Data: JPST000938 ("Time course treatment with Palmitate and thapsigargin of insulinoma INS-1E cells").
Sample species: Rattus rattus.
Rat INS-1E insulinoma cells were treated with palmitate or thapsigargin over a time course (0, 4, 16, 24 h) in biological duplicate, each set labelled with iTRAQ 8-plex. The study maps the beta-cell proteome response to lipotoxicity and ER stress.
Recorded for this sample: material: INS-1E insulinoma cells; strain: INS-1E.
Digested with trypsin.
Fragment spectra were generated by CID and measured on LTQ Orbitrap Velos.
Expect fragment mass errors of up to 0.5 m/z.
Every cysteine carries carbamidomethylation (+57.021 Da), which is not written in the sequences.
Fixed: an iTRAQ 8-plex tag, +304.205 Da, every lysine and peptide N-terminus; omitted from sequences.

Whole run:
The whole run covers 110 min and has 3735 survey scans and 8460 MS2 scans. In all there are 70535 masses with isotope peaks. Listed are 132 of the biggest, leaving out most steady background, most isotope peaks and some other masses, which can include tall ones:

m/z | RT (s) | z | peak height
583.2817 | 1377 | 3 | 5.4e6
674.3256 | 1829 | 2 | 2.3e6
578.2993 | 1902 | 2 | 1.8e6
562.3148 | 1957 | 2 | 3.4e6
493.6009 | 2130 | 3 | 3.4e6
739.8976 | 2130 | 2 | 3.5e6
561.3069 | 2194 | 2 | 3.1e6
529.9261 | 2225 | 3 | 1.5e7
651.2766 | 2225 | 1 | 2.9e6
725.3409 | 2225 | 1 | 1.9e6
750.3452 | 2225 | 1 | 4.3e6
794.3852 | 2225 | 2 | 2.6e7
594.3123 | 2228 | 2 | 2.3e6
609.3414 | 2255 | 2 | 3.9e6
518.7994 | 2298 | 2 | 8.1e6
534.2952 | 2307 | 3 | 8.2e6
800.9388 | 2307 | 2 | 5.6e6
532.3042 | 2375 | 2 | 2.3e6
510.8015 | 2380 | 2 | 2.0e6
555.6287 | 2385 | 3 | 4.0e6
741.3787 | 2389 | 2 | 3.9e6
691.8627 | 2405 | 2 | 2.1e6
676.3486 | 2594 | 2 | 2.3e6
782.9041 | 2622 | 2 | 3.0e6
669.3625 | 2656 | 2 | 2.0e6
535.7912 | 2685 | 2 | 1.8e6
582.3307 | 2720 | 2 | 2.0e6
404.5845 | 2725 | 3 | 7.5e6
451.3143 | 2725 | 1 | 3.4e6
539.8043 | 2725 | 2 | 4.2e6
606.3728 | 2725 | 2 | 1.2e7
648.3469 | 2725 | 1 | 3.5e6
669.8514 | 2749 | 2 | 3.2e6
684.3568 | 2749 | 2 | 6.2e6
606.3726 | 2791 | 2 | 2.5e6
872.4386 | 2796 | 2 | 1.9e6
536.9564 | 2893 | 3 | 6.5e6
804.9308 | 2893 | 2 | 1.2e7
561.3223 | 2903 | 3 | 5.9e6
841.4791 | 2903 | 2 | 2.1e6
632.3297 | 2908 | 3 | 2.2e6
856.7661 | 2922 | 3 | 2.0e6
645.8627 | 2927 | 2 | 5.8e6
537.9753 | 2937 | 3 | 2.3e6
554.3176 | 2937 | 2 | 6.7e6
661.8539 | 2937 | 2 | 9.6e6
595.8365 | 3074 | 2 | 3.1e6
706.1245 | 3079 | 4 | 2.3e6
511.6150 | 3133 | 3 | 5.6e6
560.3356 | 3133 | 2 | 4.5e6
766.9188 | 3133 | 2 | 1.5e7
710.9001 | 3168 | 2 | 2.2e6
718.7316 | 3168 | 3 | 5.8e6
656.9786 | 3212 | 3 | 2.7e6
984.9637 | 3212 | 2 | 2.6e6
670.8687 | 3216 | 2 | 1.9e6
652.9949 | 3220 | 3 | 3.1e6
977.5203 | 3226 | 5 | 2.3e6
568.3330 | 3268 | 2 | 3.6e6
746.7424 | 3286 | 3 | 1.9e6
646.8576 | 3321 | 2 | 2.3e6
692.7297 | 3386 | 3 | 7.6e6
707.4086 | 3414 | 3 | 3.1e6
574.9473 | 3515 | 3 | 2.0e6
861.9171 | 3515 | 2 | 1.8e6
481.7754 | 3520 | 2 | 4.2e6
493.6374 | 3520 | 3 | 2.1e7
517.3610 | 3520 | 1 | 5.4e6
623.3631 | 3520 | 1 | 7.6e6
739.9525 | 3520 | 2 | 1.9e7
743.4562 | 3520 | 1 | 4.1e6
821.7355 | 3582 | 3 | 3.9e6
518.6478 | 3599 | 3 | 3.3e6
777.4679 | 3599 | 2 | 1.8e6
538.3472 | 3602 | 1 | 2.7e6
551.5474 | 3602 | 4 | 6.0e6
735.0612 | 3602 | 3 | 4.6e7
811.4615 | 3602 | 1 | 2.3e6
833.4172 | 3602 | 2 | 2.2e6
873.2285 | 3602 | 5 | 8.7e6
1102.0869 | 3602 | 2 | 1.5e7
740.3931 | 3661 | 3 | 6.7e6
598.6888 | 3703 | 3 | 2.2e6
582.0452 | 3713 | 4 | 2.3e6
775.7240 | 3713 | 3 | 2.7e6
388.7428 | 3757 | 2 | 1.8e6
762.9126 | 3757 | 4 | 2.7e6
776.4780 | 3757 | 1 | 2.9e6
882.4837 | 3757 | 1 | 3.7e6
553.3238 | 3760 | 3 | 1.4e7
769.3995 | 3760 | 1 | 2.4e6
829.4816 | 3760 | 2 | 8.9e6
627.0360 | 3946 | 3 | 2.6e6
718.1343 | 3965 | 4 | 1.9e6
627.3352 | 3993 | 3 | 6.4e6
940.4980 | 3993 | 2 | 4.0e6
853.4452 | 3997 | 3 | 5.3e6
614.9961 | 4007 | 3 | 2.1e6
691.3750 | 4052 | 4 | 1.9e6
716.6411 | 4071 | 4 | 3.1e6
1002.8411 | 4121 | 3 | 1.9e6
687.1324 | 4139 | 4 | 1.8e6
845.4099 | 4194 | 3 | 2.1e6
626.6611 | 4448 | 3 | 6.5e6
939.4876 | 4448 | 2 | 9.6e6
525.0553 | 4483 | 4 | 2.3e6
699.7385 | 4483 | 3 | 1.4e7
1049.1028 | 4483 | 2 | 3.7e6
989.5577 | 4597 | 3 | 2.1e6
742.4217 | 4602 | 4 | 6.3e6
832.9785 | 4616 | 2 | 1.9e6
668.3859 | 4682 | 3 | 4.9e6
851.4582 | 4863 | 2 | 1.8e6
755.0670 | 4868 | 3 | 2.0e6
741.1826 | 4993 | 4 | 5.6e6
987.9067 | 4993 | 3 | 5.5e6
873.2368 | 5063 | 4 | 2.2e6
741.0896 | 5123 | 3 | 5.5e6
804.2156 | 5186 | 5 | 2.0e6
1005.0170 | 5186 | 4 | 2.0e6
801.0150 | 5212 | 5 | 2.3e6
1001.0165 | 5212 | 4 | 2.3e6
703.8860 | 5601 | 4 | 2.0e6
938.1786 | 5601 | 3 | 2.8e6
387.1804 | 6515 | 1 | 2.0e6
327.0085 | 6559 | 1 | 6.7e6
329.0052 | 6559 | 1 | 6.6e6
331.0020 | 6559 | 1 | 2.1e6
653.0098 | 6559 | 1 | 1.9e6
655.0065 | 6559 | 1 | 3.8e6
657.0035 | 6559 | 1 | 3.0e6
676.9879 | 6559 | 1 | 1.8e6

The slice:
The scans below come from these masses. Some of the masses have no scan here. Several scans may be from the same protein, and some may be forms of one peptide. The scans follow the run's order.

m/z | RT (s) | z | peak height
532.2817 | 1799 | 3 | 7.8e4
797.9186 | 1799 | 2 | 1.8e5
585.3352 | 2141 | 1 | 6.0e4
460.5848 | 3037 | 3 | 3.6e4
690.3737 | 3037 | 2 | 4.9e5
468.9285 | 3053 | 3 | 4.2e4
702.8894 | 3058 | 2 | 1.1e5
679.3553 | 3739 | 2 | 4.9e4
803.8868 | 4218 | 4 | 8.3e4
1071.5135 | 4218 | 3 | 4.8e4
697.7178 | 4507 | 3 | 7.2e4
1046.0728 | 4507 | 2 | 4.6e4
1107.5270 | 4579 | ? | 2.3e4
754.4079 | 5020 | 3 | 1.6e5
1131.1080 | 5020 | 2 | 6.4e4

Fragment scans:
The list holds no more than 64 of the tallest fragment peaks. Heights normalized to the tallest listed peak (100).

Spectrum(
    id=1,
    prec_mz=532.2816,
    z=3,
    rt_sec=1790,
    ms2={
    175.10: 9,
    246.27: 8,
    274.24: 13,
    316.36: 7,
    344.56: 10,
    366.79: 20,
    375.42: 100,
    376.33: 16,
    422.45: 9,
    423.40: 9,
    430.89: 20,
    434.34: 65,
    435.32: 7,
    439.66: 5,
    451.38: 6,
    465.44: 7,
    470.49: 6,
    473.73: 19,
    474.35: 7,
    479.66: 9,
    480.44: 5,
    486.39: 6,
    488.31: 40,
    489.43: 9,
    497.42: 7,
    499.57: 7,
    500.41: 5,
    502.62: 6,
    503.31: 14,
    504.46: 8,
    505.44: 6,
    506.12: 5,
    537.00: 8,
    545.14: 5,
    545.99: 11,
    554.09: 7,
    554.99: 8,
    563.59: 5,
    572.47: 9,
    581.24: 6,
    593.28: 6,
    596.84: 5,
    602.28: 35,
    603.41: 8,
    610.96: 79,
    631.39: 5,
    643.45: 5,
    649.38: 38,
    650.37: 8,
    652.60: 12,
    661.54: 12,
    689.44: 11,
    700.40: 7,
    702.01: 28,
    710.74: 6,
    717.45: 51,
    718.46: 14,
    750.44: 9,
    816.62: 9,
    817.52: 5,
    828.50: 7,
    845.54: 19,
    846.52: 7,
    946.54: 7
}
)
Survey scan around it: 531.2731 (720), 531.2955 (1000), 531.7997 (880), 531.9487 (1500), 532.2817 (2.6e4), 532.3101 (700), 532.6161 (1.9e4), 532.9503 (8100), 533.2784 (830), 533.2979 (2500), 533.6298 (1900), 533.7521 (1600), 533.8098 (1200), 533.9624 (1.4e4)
Peak annotations: 175.10 [y1 +R]; 274.24 [y2 +V]; 375.42 [y3 +T]; 488.31 [y4 +I]; 717.45 [y6 +DN]; 845.54 [y7 +Q]; 946.54 [y8 +T]; 473.73 [y8^2]; 581.24 [y10^2 +SQ]; 434.34 [b1 +E]; 649.38 [b3 +SQ]; 750.44 [b4 +T]; 497.42 [b6^2 +QD]; 610.96 [b8^2 +NI]; 661.54 [b9^2 +T]; 700.40 [y6-17]; 828.50 [y7-17]; 572.47 [y10-18^2]; 503.31 [b2-18]; 631.39 [b3-18]; 430.89 [b5-18^2]; 652.60 [b9-18^2]; 702.01 [b10-18^2]; 602.28 [y5 or b8-18^2]; 376.33 [y3 M+1]; 435.32 [b1 M+1]; 489.43 [y4 M+1]; 650.37 [b3 M+1]; 718.46 [y6 M+1]; 846.52 [y7 M+1]
Likeliest peptide: ESQTQDNITVR
Certainty: 99%
From: Regulator of nonsense transcripts 1 (Upf1, A0A0U1RS25, Rattus norvegicus)

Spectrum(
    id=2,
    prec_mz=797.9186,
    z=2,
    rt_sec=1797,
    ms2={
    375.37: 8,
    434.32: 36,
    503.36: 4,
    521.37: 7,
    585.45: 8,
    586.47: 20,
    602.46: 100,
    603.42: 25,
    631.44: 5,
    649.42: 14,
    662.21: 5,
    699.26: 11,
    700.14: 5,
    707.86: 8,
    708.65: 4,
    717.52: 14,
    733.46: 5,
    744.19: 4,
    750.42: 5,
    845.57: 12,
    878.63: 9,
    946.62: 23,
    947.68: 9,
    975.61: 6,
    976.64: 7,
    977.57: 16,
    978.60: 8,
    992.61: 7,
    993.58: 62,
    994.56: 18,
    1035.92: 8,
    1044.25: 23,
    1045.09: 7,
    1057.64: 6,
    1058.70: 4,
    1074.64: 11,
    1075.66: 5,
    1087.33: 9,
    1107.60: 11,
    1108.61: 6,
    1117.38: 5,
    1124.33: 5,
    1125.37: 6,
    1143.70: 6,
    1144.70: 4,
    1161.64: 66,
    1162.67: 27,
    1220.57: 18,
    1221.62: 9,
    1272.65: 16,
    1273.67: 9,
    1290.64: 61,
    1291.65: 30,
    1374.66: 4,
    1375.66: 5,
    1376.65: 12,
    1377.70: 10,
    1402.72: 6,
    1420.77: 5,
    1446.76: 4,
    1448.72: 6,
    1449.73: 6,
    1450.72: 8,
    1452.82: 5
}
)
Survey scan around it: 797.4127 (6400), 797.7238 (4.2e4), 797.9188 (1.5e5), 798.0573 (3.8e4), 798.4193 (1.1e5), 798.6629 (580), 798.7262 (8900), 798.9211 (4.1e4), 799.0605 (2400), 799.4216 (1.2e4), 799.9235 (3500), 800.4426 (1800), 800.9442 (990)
Same neutral mass as scan 1, at another charge and at about the same time. Shared peaks include scan 1's b1, b3, b4, y3, y6, y7 and y8.
Peak annotations: 375.37 [y3 +TVR]; 602.46 [y5 +NI]; 717.52 [y6 +D]; 845.57 [y7 +Q]; 946.62 [y8 +T]; 1074.64 [y9 +Q]; 1161.64 [y10 +S]; 434.32 [b1 +E]; 521.37 [b2 +S]; 649.42 [b3 +Q]; 750.42 [b4 +T]; 878.63 [b5 +Q]; 993.58 [b6 +D]; 1107.60 [b7 +N]; 1220.57 [b8 +I]; 1420.77 [b10 +TV]; 585.45 [y5-17]; 1057.64 [y9-17]; 1143.70 [y10-18]; 503.36 [b2-18]; 631.44 [b3-18]; 733.46 [b4-17]; 975.61 [b6-18]; 976.64 [b6-17]; 1402.72 [b10-18]; 603.42 [y5 M+1]; 947.68 [y8 M+1]; 994.56 [b6 M+1]; 1058.70 [y9-17 M+1]; 1075.66 [y9 M+1]; 1108.61 [b7 M+1]; 1162.67 [y10 M+1]; 1221.62 [b8 M+1]
Likeliest peptide: ESQTQDNITVR
Certainty: 99%
From: Regulator of nonsense transcripts 1 (Upf1, A0A0U1RS25, Rattus norvegicus)

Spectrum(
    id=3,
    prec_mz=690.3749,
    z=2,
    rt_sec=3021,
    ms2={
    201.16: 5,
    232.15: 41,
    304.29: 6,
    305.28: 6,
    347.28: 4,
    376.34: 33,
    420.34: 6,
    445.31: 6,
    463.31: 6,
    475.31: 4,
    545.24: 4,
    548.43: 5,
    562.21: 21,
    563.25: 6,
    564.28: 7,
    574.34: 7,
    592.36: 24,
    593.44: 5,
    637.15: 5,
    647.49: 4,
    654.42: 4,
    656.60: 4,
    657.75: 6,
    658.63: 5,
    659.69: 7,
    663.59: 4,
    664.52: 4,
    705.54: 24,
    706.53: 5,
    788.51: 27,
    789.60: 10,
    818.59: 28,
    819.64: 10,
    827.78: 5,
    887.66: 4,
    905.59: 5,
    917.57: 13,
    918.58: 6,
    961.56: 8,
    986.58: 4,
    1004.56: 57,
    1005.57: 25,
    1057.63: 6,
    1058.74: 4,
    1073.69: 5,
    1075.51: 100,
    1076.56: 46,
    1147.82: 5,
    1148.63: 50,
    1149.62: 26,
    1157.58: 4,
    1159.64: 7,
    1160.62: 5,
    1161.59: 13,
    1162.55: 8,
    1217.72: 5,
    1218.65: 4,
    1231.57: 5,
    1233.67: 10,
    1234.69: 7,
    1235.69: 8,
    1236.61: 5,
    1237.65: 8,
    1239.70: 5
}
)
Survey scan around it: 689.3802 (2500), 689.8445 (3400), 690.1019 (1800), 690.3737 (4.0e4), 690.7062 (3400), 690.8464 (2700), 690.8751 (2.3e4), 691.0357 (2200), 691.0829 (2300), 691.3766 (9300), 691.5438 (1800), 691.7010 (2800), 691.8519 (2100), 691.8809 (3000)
Peak annotations: 232.15 [y2 +GR]; 347.28 [y3 +D]; 475.31 [y4 +Q]; 562.21 [y5 +S]; 788.51 [y7 +LL]; 917.57 [y8 +E]; 1004.56 [y9 +S]; 376.34 [b1 +A]; 463.31 [b2 +S]; 592.36 [b3 +E]; 705.54 [b4 +L]; 818.59 [b5 +L]; 905.59 [b6 +S]; 1148.63 [b8 +QD]; 545.24 [y5-17]; 986.58 [y9-18]; 445.31 [b2-18]; 574.34 [b3-18]; 887.66 [b6-18]; 563.25 [y5 M+1]; 593.44 [b3 M+1]; 706.53 [b4 M+1]; 789.60 [y7 M+1]; 819.64 [b5 M+1]; 918.58 [y8 M+1]; 1005.57 [y9 M+1]; 1149.62 [b8 M+1]
Likeliest peptide: ASELLSQDGR
Certainty: 99%
From: Serine/threonine-protein phosphatase 2A 56 kDa regulatory subunit (Ppp2r5c, A0A8I6A0C3, Rattus norvegicus)

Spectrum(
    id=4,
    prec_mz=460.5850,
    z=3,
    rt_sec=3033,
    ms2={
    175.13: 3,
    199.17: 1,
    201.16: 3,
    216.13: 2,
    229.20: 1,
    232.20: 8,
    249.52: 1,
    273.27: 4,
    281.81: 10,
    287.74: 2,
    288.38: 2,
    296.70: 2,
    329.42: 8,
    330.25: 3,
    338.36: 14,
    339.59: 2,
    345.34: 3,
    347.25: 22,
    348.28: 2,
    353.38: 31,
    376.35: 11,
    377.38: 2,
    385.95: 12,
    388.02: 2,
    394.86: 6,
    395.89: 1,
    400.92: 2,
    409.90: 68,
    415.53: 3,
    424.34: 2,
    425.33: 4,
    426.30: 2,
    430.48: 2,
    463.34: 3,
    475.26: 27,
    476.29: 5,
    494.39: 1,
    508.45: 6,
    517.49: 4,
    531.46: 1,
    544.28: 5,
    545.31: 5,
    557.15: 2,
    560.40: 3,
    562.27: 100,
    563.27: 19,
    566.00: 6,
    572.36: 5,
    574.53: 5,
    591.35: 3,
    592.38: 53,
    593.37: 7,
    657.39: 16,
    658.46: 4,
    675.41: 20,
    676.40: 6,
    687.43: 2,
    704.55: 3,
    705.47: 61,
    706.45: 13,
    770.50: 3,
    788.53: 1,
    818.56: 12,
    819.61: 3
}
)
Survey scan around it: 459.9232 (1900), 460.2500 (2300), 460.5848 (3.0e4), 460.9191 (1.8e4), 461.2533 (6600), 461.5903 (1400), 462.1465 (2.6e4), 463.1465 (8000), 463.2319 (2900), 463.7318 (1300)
The same neutral mass as scan 3, at another charge and at about the same time. Shared peaks include scan 3's b3, b4, b5, y2, y3, y4, y5 and y7.
Peak annotations: 175.13 [y1 +R]; 232.20 [y2 +G]; 347.25 [y3 +D]; 475.26 [y4 +Q]; 562.27 [y5 +S]; 281.81 [y5^2]; 675.41 [y6 +L]; 338.36 [y6^2]; 788.53 [y7 +L]; 394.86 [y7^2]; 376.35 [b1 +A]; 463.34 [b2 +S]; 592.38 [b3 +E]; 705.47 [b4 +L]; 353.38 [b4^2]; 818.56 [b5 +L]; 409.90 [b5^2]; 517.49 [b7^2 +SQ]; 544.28 [y5-18]; 545.31 [y5-17]; 657.39 [y6-18]; 770.50 [y7-18]; 385.95 [y7-18^2]; 687.43 [b4-18]; 377.38 [b1 M+1]; 476.29 [y4 M+1]; 563.27 [y5 M+1]; 593.37 [b3 M+1]; 658.46 [y6-18 M+1]; 676.40 [y6 M+1]; 706.45 [b4 M+1]; 819.61 [b5 M+1]
Likeliest peptide: ASELLSQDGR
Certainty: 99%
From: Serine/threonine-protein phosphatase 2A 56 kDa regulatory subunit (Ppp2r5c, A0A8I6A0C3, Rattus norvegicus)

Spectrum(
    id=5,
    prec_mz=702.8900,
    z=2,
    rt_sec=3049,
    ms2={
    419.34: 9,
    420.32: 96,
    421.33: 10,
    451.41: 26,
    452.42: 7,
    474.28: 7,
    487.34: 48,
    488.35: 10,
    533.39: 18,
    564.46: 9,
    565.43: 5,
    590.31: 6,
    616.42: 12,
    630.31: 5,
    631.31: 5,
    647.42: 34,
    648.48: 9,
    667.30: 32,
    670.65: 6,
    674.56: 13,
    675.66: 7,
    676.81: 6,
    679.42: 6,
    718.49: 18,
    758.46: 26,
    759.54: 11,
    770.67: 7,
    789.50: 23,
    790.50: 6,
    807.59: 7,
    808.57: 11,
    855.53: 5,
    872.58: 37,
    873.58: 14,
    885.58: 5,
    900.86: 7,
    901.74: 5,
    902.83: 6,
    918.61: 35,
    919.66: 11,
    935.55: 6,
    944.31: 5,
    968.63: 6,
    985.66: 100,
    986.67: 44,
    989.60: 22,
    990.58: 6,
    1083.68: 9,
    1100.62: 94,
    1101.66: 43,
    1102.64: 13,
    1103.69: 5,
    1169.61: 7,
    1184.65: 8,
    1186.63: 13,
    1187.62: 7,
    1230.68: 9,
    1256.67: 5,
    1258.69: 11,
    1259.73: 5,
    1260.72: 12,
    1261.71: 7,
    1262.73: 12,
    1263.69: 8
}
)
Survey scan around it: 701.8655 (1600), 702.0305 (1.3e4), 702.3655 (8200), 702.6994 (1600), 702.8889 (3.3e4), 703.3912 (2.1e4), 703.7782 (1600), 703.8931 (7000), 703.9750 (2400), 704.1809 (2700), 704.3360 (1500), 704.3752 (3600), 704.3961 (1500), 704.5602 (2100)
Peak annotations: 487.34 [y4]; 616.42 [y5 +E]; 758.46 [y7 +AA]; 872.58 [y8 +N]; 985.66 [y9 +L]; 420.32 [b1 +D]; 533.39 [b2 +L]; 647.42 [b3 +N]; 718.49 [b4 +A]; 789.50 [b5 +A]; 918.61 [b6 +E]; 989.60 [b7 +A]; 1230.68 [b9 +LQ]; 855.53 [y8-17]; 968.63 [y9-17]; 630.31 [b3-17]; 421.33 [b1 M+1]; 488.35 [y4 M+1]; 648.48 [b3 M+1]; 759.54 [y7 M+1]; 790.50 [b5 M+1]; 873.58 [y8 M+1]; 919.66 [b6 M+1]; 986.67 [y9 M+1]; 990.58 [b7 M+1]
Likeliest peptide: DLNAAEALQR
Certainty: 99%
From: Spectrin beta chain, non-erythrocytic 2 (Sptbn2, Q9QWN8, Rattus norvegicus)

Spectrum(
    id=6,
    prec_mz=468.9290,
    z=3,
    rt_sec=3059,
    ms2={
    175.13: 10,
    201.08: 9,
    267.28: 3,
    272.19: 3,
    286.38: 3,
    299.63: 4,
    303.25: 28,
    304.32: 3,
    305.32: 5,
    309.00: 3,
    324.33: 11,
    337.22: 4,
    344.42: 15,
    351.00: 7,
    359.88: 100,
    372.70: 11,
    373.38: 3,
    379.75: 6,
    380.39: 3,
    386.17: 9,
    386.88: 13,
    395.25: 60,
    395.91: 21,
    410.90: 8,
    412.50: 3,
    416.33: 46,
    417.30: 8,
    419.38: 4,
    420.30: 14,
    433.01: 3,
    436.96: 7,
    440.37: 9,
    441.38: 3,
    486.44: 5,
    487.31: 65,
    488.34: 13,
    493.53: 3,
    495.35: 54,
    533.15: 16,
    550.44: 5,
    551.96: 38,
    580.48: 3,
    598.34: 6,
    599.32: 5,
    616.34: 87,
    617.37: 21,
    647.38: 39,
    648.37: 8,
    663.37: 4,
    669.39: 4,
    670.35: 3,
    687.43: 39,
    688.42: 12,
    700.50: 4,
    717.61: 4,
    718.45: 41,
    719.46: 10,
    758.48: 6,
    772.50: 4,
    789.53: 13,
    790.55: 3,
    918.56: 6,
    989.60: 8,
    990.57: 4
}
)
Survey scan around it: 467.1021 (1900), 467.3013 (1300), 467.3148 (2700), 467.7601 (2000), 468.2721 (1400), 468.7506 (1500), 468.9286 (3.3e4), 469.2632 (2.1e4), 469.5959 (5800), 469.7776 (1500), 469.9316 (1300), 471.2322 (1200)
Same neutral mass as scan 5, in a different charge state and at about the same time. Shared peaks include scan 5's b3, b4, b5, b6, b7, y4, y5 and y7.
Peak annotations: 175.13 [y1 +R]; 303.25 [y2 +Q]; 416.33 [y3 +L]; 487.31 [y4 +A]; 616.34 [y5 +E]; 687.43 [y6 +A]; 344.42 [y6^2]; 758.48 [y7 +A]; 379.75 [y7^2]; 436.96 [y8^2 +N]; 493.53 [y9^2 +L]; 420.30 [b1 +D]; 647.38 [b3 +LN]; 324.33 [b3^2]; 718.45 [b4 +A]; 359.88 [b4^2]; 789.53 [b5 +A]; 395.25 [b5^2]; 918.56 [b6 +E]; 989.60 [b7 +A]; 495.35 [b7^2]; 551.96 [b8^2 +L]; 598.34 [y5-18]; 669.39 [y6-18]; 700.50 [b4-18]; 772.50 [b5-17]; 386.17 [b5-18^2]; 417.30 [y3 M+1]; 488.34 [y4 M+1]; 617.37 [y5 M+1]; 648.37 [b3 M+1]; 688.42 [y6 M+1]; 719.46 [b4 M+1]; 790.55 [b5 M+1]; 990.57 [b7 M+1]
Likeliest peptide: DLNAAEALQR
Certainty: 99%
From: Spectrin beta chain, non-erythrocytic 2 (Sptbn2, Q9QWN8, Rattus norvegicus)

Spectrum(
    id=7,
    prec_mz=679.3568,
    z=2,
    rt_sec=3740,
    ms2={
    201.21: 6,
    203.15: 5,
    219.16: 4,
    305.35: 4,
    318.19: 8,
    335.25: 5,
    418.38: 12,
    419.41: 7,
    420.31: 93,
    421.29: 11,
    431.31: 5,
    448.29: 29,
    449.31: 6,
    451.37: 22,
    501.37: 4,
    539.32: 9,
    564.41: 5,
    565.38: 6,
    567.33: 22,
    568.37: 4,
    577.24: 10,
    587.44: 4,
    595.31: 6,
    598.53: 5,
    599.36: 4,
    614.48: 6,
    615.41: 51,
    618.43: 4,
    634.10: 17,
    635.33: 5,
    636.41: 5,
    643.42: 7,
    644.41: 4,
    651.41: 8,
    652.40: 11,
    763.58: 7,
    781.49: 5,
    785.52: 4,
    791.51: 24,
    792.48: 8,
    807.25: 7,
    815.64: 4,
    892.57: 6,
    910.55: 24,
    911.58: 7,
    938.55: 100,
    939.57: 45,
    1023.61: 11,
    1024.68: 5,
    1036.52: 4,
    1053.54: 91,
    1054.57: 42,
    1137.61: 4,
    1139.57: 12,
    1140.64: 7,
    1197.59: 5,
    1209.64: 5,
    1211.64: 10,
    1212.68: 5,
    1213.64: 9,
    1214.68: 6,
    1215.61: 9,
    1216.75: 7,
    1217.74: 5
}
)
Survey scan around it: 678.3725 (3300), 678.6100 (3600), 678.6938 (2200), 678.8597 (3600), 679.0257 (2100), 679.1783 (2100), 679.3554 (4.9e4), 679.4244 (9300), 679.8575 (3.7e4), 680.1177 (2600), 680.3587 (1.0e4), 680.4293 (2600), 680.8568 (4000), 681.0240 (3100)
Peak annotations: 335.25 [y2 +CR]; 448.29 [y3 +I]; 577.24 [y4 +E]; 791.51 [y6 +IT]; 938.55 [y7 +F]; 420.31 [b1 +D]; 567.33 [b2 +F]; 781.49 [b4 +IT]; 910.55 [b5 +E]; 1023.61 [b6 +I]; 318.19 [y2-17]; 431.31 [y3-17]; 763.58 [b4-18]; 892.57 [b5-18]; 539.32 [a2]; 652.40 [a3]; 421.29 [b1 M+1]; 449.31 [y3 M+1]; 568.37 [b2 M+1]; 792.48 [y6 M+1]; 911.58 [b5 M+1]; 939.57 [y7 M+1]; 1024.68 [b6 M+1]
Likeliest peptide: DFITEICR
Certainty: 95%
From: Polyribonucleotide nucleotidyltransferase 1, mitochondrial (Pnpt1, G3V6G7, Rattus norvegicus)

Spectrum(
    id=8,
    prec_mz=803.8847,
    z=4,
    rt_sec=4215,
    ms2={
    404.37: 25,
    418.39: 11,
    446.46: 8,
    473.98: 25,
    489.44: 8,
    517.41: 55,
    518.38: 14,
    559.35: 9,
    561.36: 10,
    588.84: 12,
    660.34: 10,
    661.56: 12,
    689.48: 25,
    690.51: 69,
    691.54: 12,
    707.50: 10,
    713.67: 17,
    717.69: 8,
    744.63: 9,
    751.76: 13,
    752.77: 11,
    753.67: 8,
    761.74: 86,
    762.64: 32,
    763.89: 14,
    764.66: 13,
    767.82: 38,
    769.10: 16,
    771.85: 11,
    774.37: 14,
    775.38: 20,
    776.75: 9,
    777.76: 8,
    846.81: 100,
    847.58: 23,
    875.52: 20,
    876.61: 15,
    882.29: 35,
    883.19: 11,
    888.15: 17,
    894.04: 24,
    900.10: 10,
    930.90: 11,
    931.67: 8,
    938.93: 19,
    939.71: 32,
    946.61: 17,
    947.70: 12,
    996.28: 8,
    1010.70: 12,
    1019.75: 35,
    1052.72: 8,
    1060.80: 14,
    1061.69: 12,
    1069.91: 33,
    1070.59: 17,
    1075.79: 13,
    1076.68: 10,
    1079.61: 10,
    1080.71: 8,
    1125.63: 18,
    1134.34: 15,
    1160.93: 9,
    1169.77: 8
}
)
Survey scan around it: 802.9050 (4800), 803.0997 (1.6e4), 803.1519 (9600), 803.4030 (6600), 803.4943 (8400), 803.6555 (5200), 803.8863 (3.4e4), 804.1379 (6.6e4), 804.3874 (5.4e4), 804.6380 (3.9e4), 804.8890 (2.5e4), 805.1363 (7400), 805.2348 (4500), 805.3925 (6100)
Peak annotations: 446.46 [y4]; 561.36 [y5 +D]; 1079.61 [y9]; 661.56 [y11^2 +LE]; 767.82 [y13^2 +PD]; 846.81 [y15^2 +TG]; 882.29 [y16^2 +A]; 938.93 [y17^2 +N]; 1069.91 [y19^2 +TC]; 1134.34 [y20^2 +E]; 1169.77 [y21^2 +A]; 404.37 [b1 +V]; 517.41 [b2 +L]; 875.52 [b5 +PFN]; 1075.79 [b7 +AE]; 489.44 [a2]; 946.61 [b6 or b15^2]; 518.38 [b2 M+1]; 876.61 [b5 M+1]; 1076.68 [b7 M+1]; 1080.71 [y9 M+1]
Likeliest peptide: VLPFNAETCNATGPDLEFSM[Oxidation]HDGTIR
Certainty: 99%
From: WD repeat domain 47 (Wdr47, G3V9M3, Rattus norvegicus)

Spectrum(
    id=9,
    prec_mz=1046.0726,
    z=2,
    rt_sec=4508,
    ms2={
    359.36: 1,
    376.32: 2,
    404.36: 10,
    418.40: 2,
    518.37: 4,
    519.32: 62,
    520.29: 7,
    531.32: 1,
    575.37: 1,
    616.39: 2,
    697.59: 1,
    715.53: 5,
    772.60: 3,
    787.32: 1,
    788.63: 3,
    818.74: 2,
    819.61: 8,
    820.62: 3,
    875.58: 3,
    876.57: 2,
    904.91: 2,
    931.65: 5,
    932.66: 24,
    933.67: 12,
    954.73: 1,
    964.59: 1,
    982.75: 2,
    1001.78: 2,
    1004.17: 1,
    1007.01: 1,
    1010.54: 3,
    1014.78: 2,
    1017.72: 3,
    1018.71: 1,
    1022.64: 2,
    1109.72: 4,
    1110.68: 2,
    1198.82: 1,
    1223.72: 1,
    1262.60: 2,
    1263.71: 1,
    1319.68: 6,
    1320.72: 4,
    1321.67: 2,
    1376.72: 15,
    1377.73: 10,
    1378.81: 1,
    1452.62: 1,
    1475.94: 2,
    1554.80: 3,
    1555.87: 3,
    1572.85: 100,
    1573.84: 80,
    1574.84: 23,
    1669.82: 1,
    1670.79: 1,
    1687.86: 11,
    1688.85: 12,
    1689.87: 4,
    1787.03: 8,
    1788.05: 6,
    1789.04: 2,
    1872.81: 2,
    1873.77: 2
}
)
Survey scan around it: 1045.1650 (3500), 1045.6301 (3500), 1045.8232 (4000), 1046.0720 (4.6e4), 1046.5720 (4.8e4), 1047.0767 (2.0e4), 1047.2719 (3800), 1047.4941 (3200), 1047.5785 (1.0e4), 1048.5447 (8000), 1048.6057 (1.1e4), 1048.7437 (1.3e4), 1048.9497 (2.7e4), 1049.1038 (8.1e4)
Peak annotations: 575.37 [y5]; 788.63 [y8 +GGV]; 875.58 [y9 +S]; 1109.72 [y11 +SF]; 1319.68 [y13 +PL]; 1376.72 [y14 +G]; 1572.85 [y16 +PV]; 1687.86 [y17 +D]; 404.36 [b1 +V]; 519.32 [b2 +D]; 616.39 [b3 +P]; 715.53 [b4 +V]; 772.60 [b5 +G]; 1554.80 [y16-18]; 1555.87 [y16-17]; 964.59 [b7-18]; 376.32 [a1]; 520.29 [b2 M+1]; 1110.68 [y11 M+1]; 1320.72 [y13 M+1]; 1377.73 [y14 M+1]; 1573.84 [y16 M+1]; 1688.85 [y17 M+1]
Likeliest peptide: VDPVGPLSFSGGVSELAR
Certainty: 99%
From: DmX-like protein 1 (Dmxl1, A0A8I5ZU67, Rattus norvegicus)

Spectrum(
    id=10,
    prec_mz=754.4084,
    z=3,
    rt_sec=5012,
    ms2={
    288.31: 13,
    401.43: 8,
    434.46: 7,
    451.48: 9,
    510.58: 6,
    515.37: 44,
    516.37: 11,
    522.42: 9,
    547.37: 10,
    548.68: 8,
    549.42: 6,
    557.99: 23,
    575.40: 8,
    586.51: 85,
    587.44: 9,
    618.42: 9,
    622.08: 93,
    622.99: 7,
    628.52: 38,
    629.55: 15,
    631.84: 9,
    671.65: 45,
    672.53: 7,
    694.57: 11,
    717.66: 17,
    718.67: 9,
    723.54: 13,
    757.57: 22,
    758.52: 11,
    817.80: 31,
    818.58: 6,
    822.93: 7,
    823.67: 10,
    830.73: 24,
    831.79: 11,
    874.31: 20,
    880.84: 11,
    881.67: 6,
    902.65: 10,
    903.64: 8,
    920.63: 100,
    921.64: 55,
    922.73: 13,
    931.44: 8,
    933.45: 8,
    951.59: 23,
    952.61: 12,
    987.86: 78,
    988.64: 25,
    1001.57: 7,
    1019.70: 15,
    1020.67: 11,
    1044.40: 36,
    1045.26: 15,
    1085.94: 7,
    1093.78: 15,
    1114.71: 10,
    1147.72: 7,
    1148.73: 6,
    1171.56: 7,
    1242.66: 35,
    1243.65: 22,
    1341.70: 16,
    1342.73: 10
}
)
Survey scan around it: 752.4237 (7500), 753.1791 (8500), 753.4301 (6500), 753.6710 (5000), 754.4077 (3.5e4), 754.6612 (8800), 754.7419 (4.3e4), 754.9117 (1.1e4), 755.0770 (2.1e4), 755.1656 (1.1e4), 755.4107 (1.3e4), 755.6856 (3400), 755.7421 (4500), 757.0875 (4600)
Peak annotations: 288.31 [y2 +LR]; 401.43 [y3 +I]; 515.37 [y4 +N]; 628.52 [y5 +I]; 757.57 [y6 +E]; 920.63 [y7 +Y]; 1019.70 [y8 +V]; 510.58 [y8^2]; 1147.72 [y10 +GA]; 434.46 [b1 +E]; 547.37 [b2 +L]; 694.57 [b3 +F]; 823.67 [b4 +E]; 951.59 [b5 +Q]; 1114.71 [b6 +Y]; 557.99 [b6^2]; 1171.56 [b7 +G]; 586.51 [b7^2]; 1242.66 [b8 +A]; 622.08 [b8^2]; 1341.70 [b9 +V]; 671.65 [b9^2]; 817.80 [b11^2 +YE]; 874.31 [b12^2 +I]; 987.86 [b14^2 +NI]; 1044.40 [b15^2 +L]; 902.65 [y7-18]; 1001.57 [y8-18]; 516.37 [y4 M+1]; 629.55 [y5 M+1]; 758.52 [y6 M+1]; 921.64 [y7 M+1]; 952.61 [b5 M+1]; 1020.67 [y8 M+1]; 1148.73 [y10 M+1]; 1243.65 [b8 M+1]; 1342.73 [b9 M+1]
Likeliest peptide: ELFEQYGAVYEINILR
Certainty: 99%
From: CUGBP Elav-like family member 1 (Celf1, Q4QQT3, Rattus norvegicus)

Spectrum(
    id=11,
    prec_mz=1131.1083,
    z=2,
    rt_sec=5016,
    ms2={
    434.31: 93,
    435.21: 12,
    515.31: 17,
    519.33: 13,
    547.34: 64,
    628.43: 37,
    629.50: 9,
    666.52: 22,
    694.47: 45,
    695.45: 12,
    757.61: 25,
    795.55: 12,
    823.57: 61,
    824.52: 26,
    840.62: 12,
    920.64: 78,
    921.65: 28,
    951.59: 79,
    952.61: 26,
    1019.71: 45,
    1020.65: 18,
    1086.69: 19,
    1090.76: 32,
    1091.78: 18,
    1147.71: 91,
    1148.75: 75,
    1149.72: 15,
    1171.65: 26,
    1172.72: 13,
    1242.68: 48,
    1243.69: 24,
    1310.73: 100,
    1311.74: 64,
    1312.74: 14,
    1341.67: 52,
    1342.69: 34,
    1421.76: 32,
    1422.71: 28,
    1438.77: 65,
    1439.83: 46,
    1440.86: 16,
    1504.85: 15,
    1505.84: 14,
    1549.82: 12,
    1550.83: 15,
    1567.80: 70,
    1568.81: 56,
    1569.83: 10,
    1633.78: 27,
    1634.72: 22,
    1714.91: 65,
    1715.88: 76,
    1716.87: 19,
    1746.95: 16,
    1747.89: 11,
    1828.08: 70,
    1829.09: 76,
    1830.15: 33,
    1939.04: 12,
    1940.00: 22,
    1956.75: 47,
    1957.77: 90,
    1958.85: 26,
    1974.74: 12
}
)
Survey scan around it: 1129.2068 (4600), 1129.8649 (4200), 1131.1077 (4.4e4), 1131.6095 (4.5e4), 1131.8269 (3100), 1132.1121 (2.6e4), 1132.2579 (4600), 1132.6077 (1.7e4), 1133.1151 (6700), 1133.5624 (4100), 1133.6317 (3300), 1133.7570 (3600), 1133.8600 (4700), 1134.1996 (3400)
Same neutral mass as scan 10, in a different charge state and at about the same time. Recurring here: that scan's b8, b9, y4, y5, y6, y7, y8 and y10.
Peak annotations: 515.31 [y4]; 628.43 [y5 +I]; 757.61 [y6 +E]; 920.64 [y7 +Y]; 1019.71 [y8 +V]; 1090.76 [y9 +A]; 1147.71 [y10 +G]; 1310.73 [y11 +Y]; 1438.77 [y12 +Q]; 1567.80 [y13 +E]; 1714.91 [y14 +F]; 1828.08 [y15 +L]; 434.31 [b1 +E]; 547.34 [b2 +L]; 694.47 [b3 +F]; 823.57 [b4 +E]; 951.59 [b5 +Q]; 1171.65 [b7 +YG]; 1242.68 [b8 +A]; 1341.67 [b9 +V]; 1504.85 [b10 +Y]; 1633.78 [b11 +E]; 1746.95 [b12 +I]; 1549.82 [y13-18]; 1550.83 [y13-17]; 519.33 [a2]; 666.52 [a3]; 795.55 [a4]; 1086.69 [a6]; 435.21 [b1 M+1]; 629.50 [y5 M+1]; 695.45 [b3 M+1]; 824.52 [b4 M+1]; 921.65 [y7 M+1]; 952.61 [b5 M+1]; 1020.65 [y8 M+1]; 1091.78 [y9 M+1]; 1148.75 [y10 M+1]; 1172.72 [b7 M+1]; 1243.69 [b8 M+1]; 1311.74 [y11 M+1]; 1342.69 [b9 M+1]; 1439.83 [y12 M+1]; 1505.84 [b10 M+1]; 1568.81 [y13 M+1]; 1634.72 [b11 M+1]; 1715.88 [y14 M+1]; 1747.89 [b12 M+1]; 1829.09 [y15 M+1]
Likeliest peptide: ELFEQYGAVYEINILR
Certainty: 99%
From: CUGBP Elav-like family member 1 (Celf1, Q4QQT3, Rattus norvegicus)

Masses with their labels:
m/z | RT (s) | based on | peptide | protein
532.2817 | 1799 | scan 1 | ESQTQDNITVR | Upf1
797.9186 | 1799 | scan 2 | ESQTQDNITVR | Upf1
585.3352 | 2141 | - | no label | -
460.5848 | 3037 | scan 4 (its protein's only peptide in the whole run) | ASELLSQDGR | Ppp2r5c (rests on one peptide)
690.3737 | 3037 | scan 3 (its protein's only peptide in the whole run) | ASELLSQDGR | Ppp2r5c (rests on one peptide)
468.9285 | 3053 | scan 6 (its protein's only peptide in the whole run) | DLNAAEALQR | Sptbn2 (rests on one peptide)
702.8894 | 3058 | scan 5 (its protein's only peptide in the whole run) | DLNAAEALQR | Sptbn2 (rests on one peptide)
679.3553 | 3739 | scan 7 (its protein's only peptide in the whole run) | DFITEICR | Pnpt1 (rests on one peptide)
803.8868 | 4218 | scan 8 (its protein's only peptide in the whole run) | VLPFNAETCNATGPDLEFSM[Oxidation]HDGTIR | Wdr47 (rests on one peptide)
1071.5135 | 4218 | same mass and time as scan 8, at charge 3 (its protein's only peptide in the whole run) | VLPFNAETCNATGPDLEFSM[Oxidation]HDGTIR | Wdr47 (rests on one peptide)
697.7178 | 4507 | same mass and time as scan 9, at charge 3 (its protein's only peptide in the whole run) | VDPVGPLSFSGGVSELAR | Dmxl1 (rests on one peptide)
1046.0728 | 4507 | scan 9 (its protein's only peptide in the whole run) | VDPVGPLSFSGGVSELAR | Dmxl1 (rests on one peptide)
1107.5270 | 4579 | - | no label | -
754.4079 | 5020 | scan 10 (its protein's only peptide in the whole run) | ELFEQYGAVYEINILR | Celf1 (rests on one peptide)
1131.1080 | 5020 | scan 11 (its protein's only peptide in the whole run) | ELFEQYGAVYEINILR | Celf1 (rests on one peptide)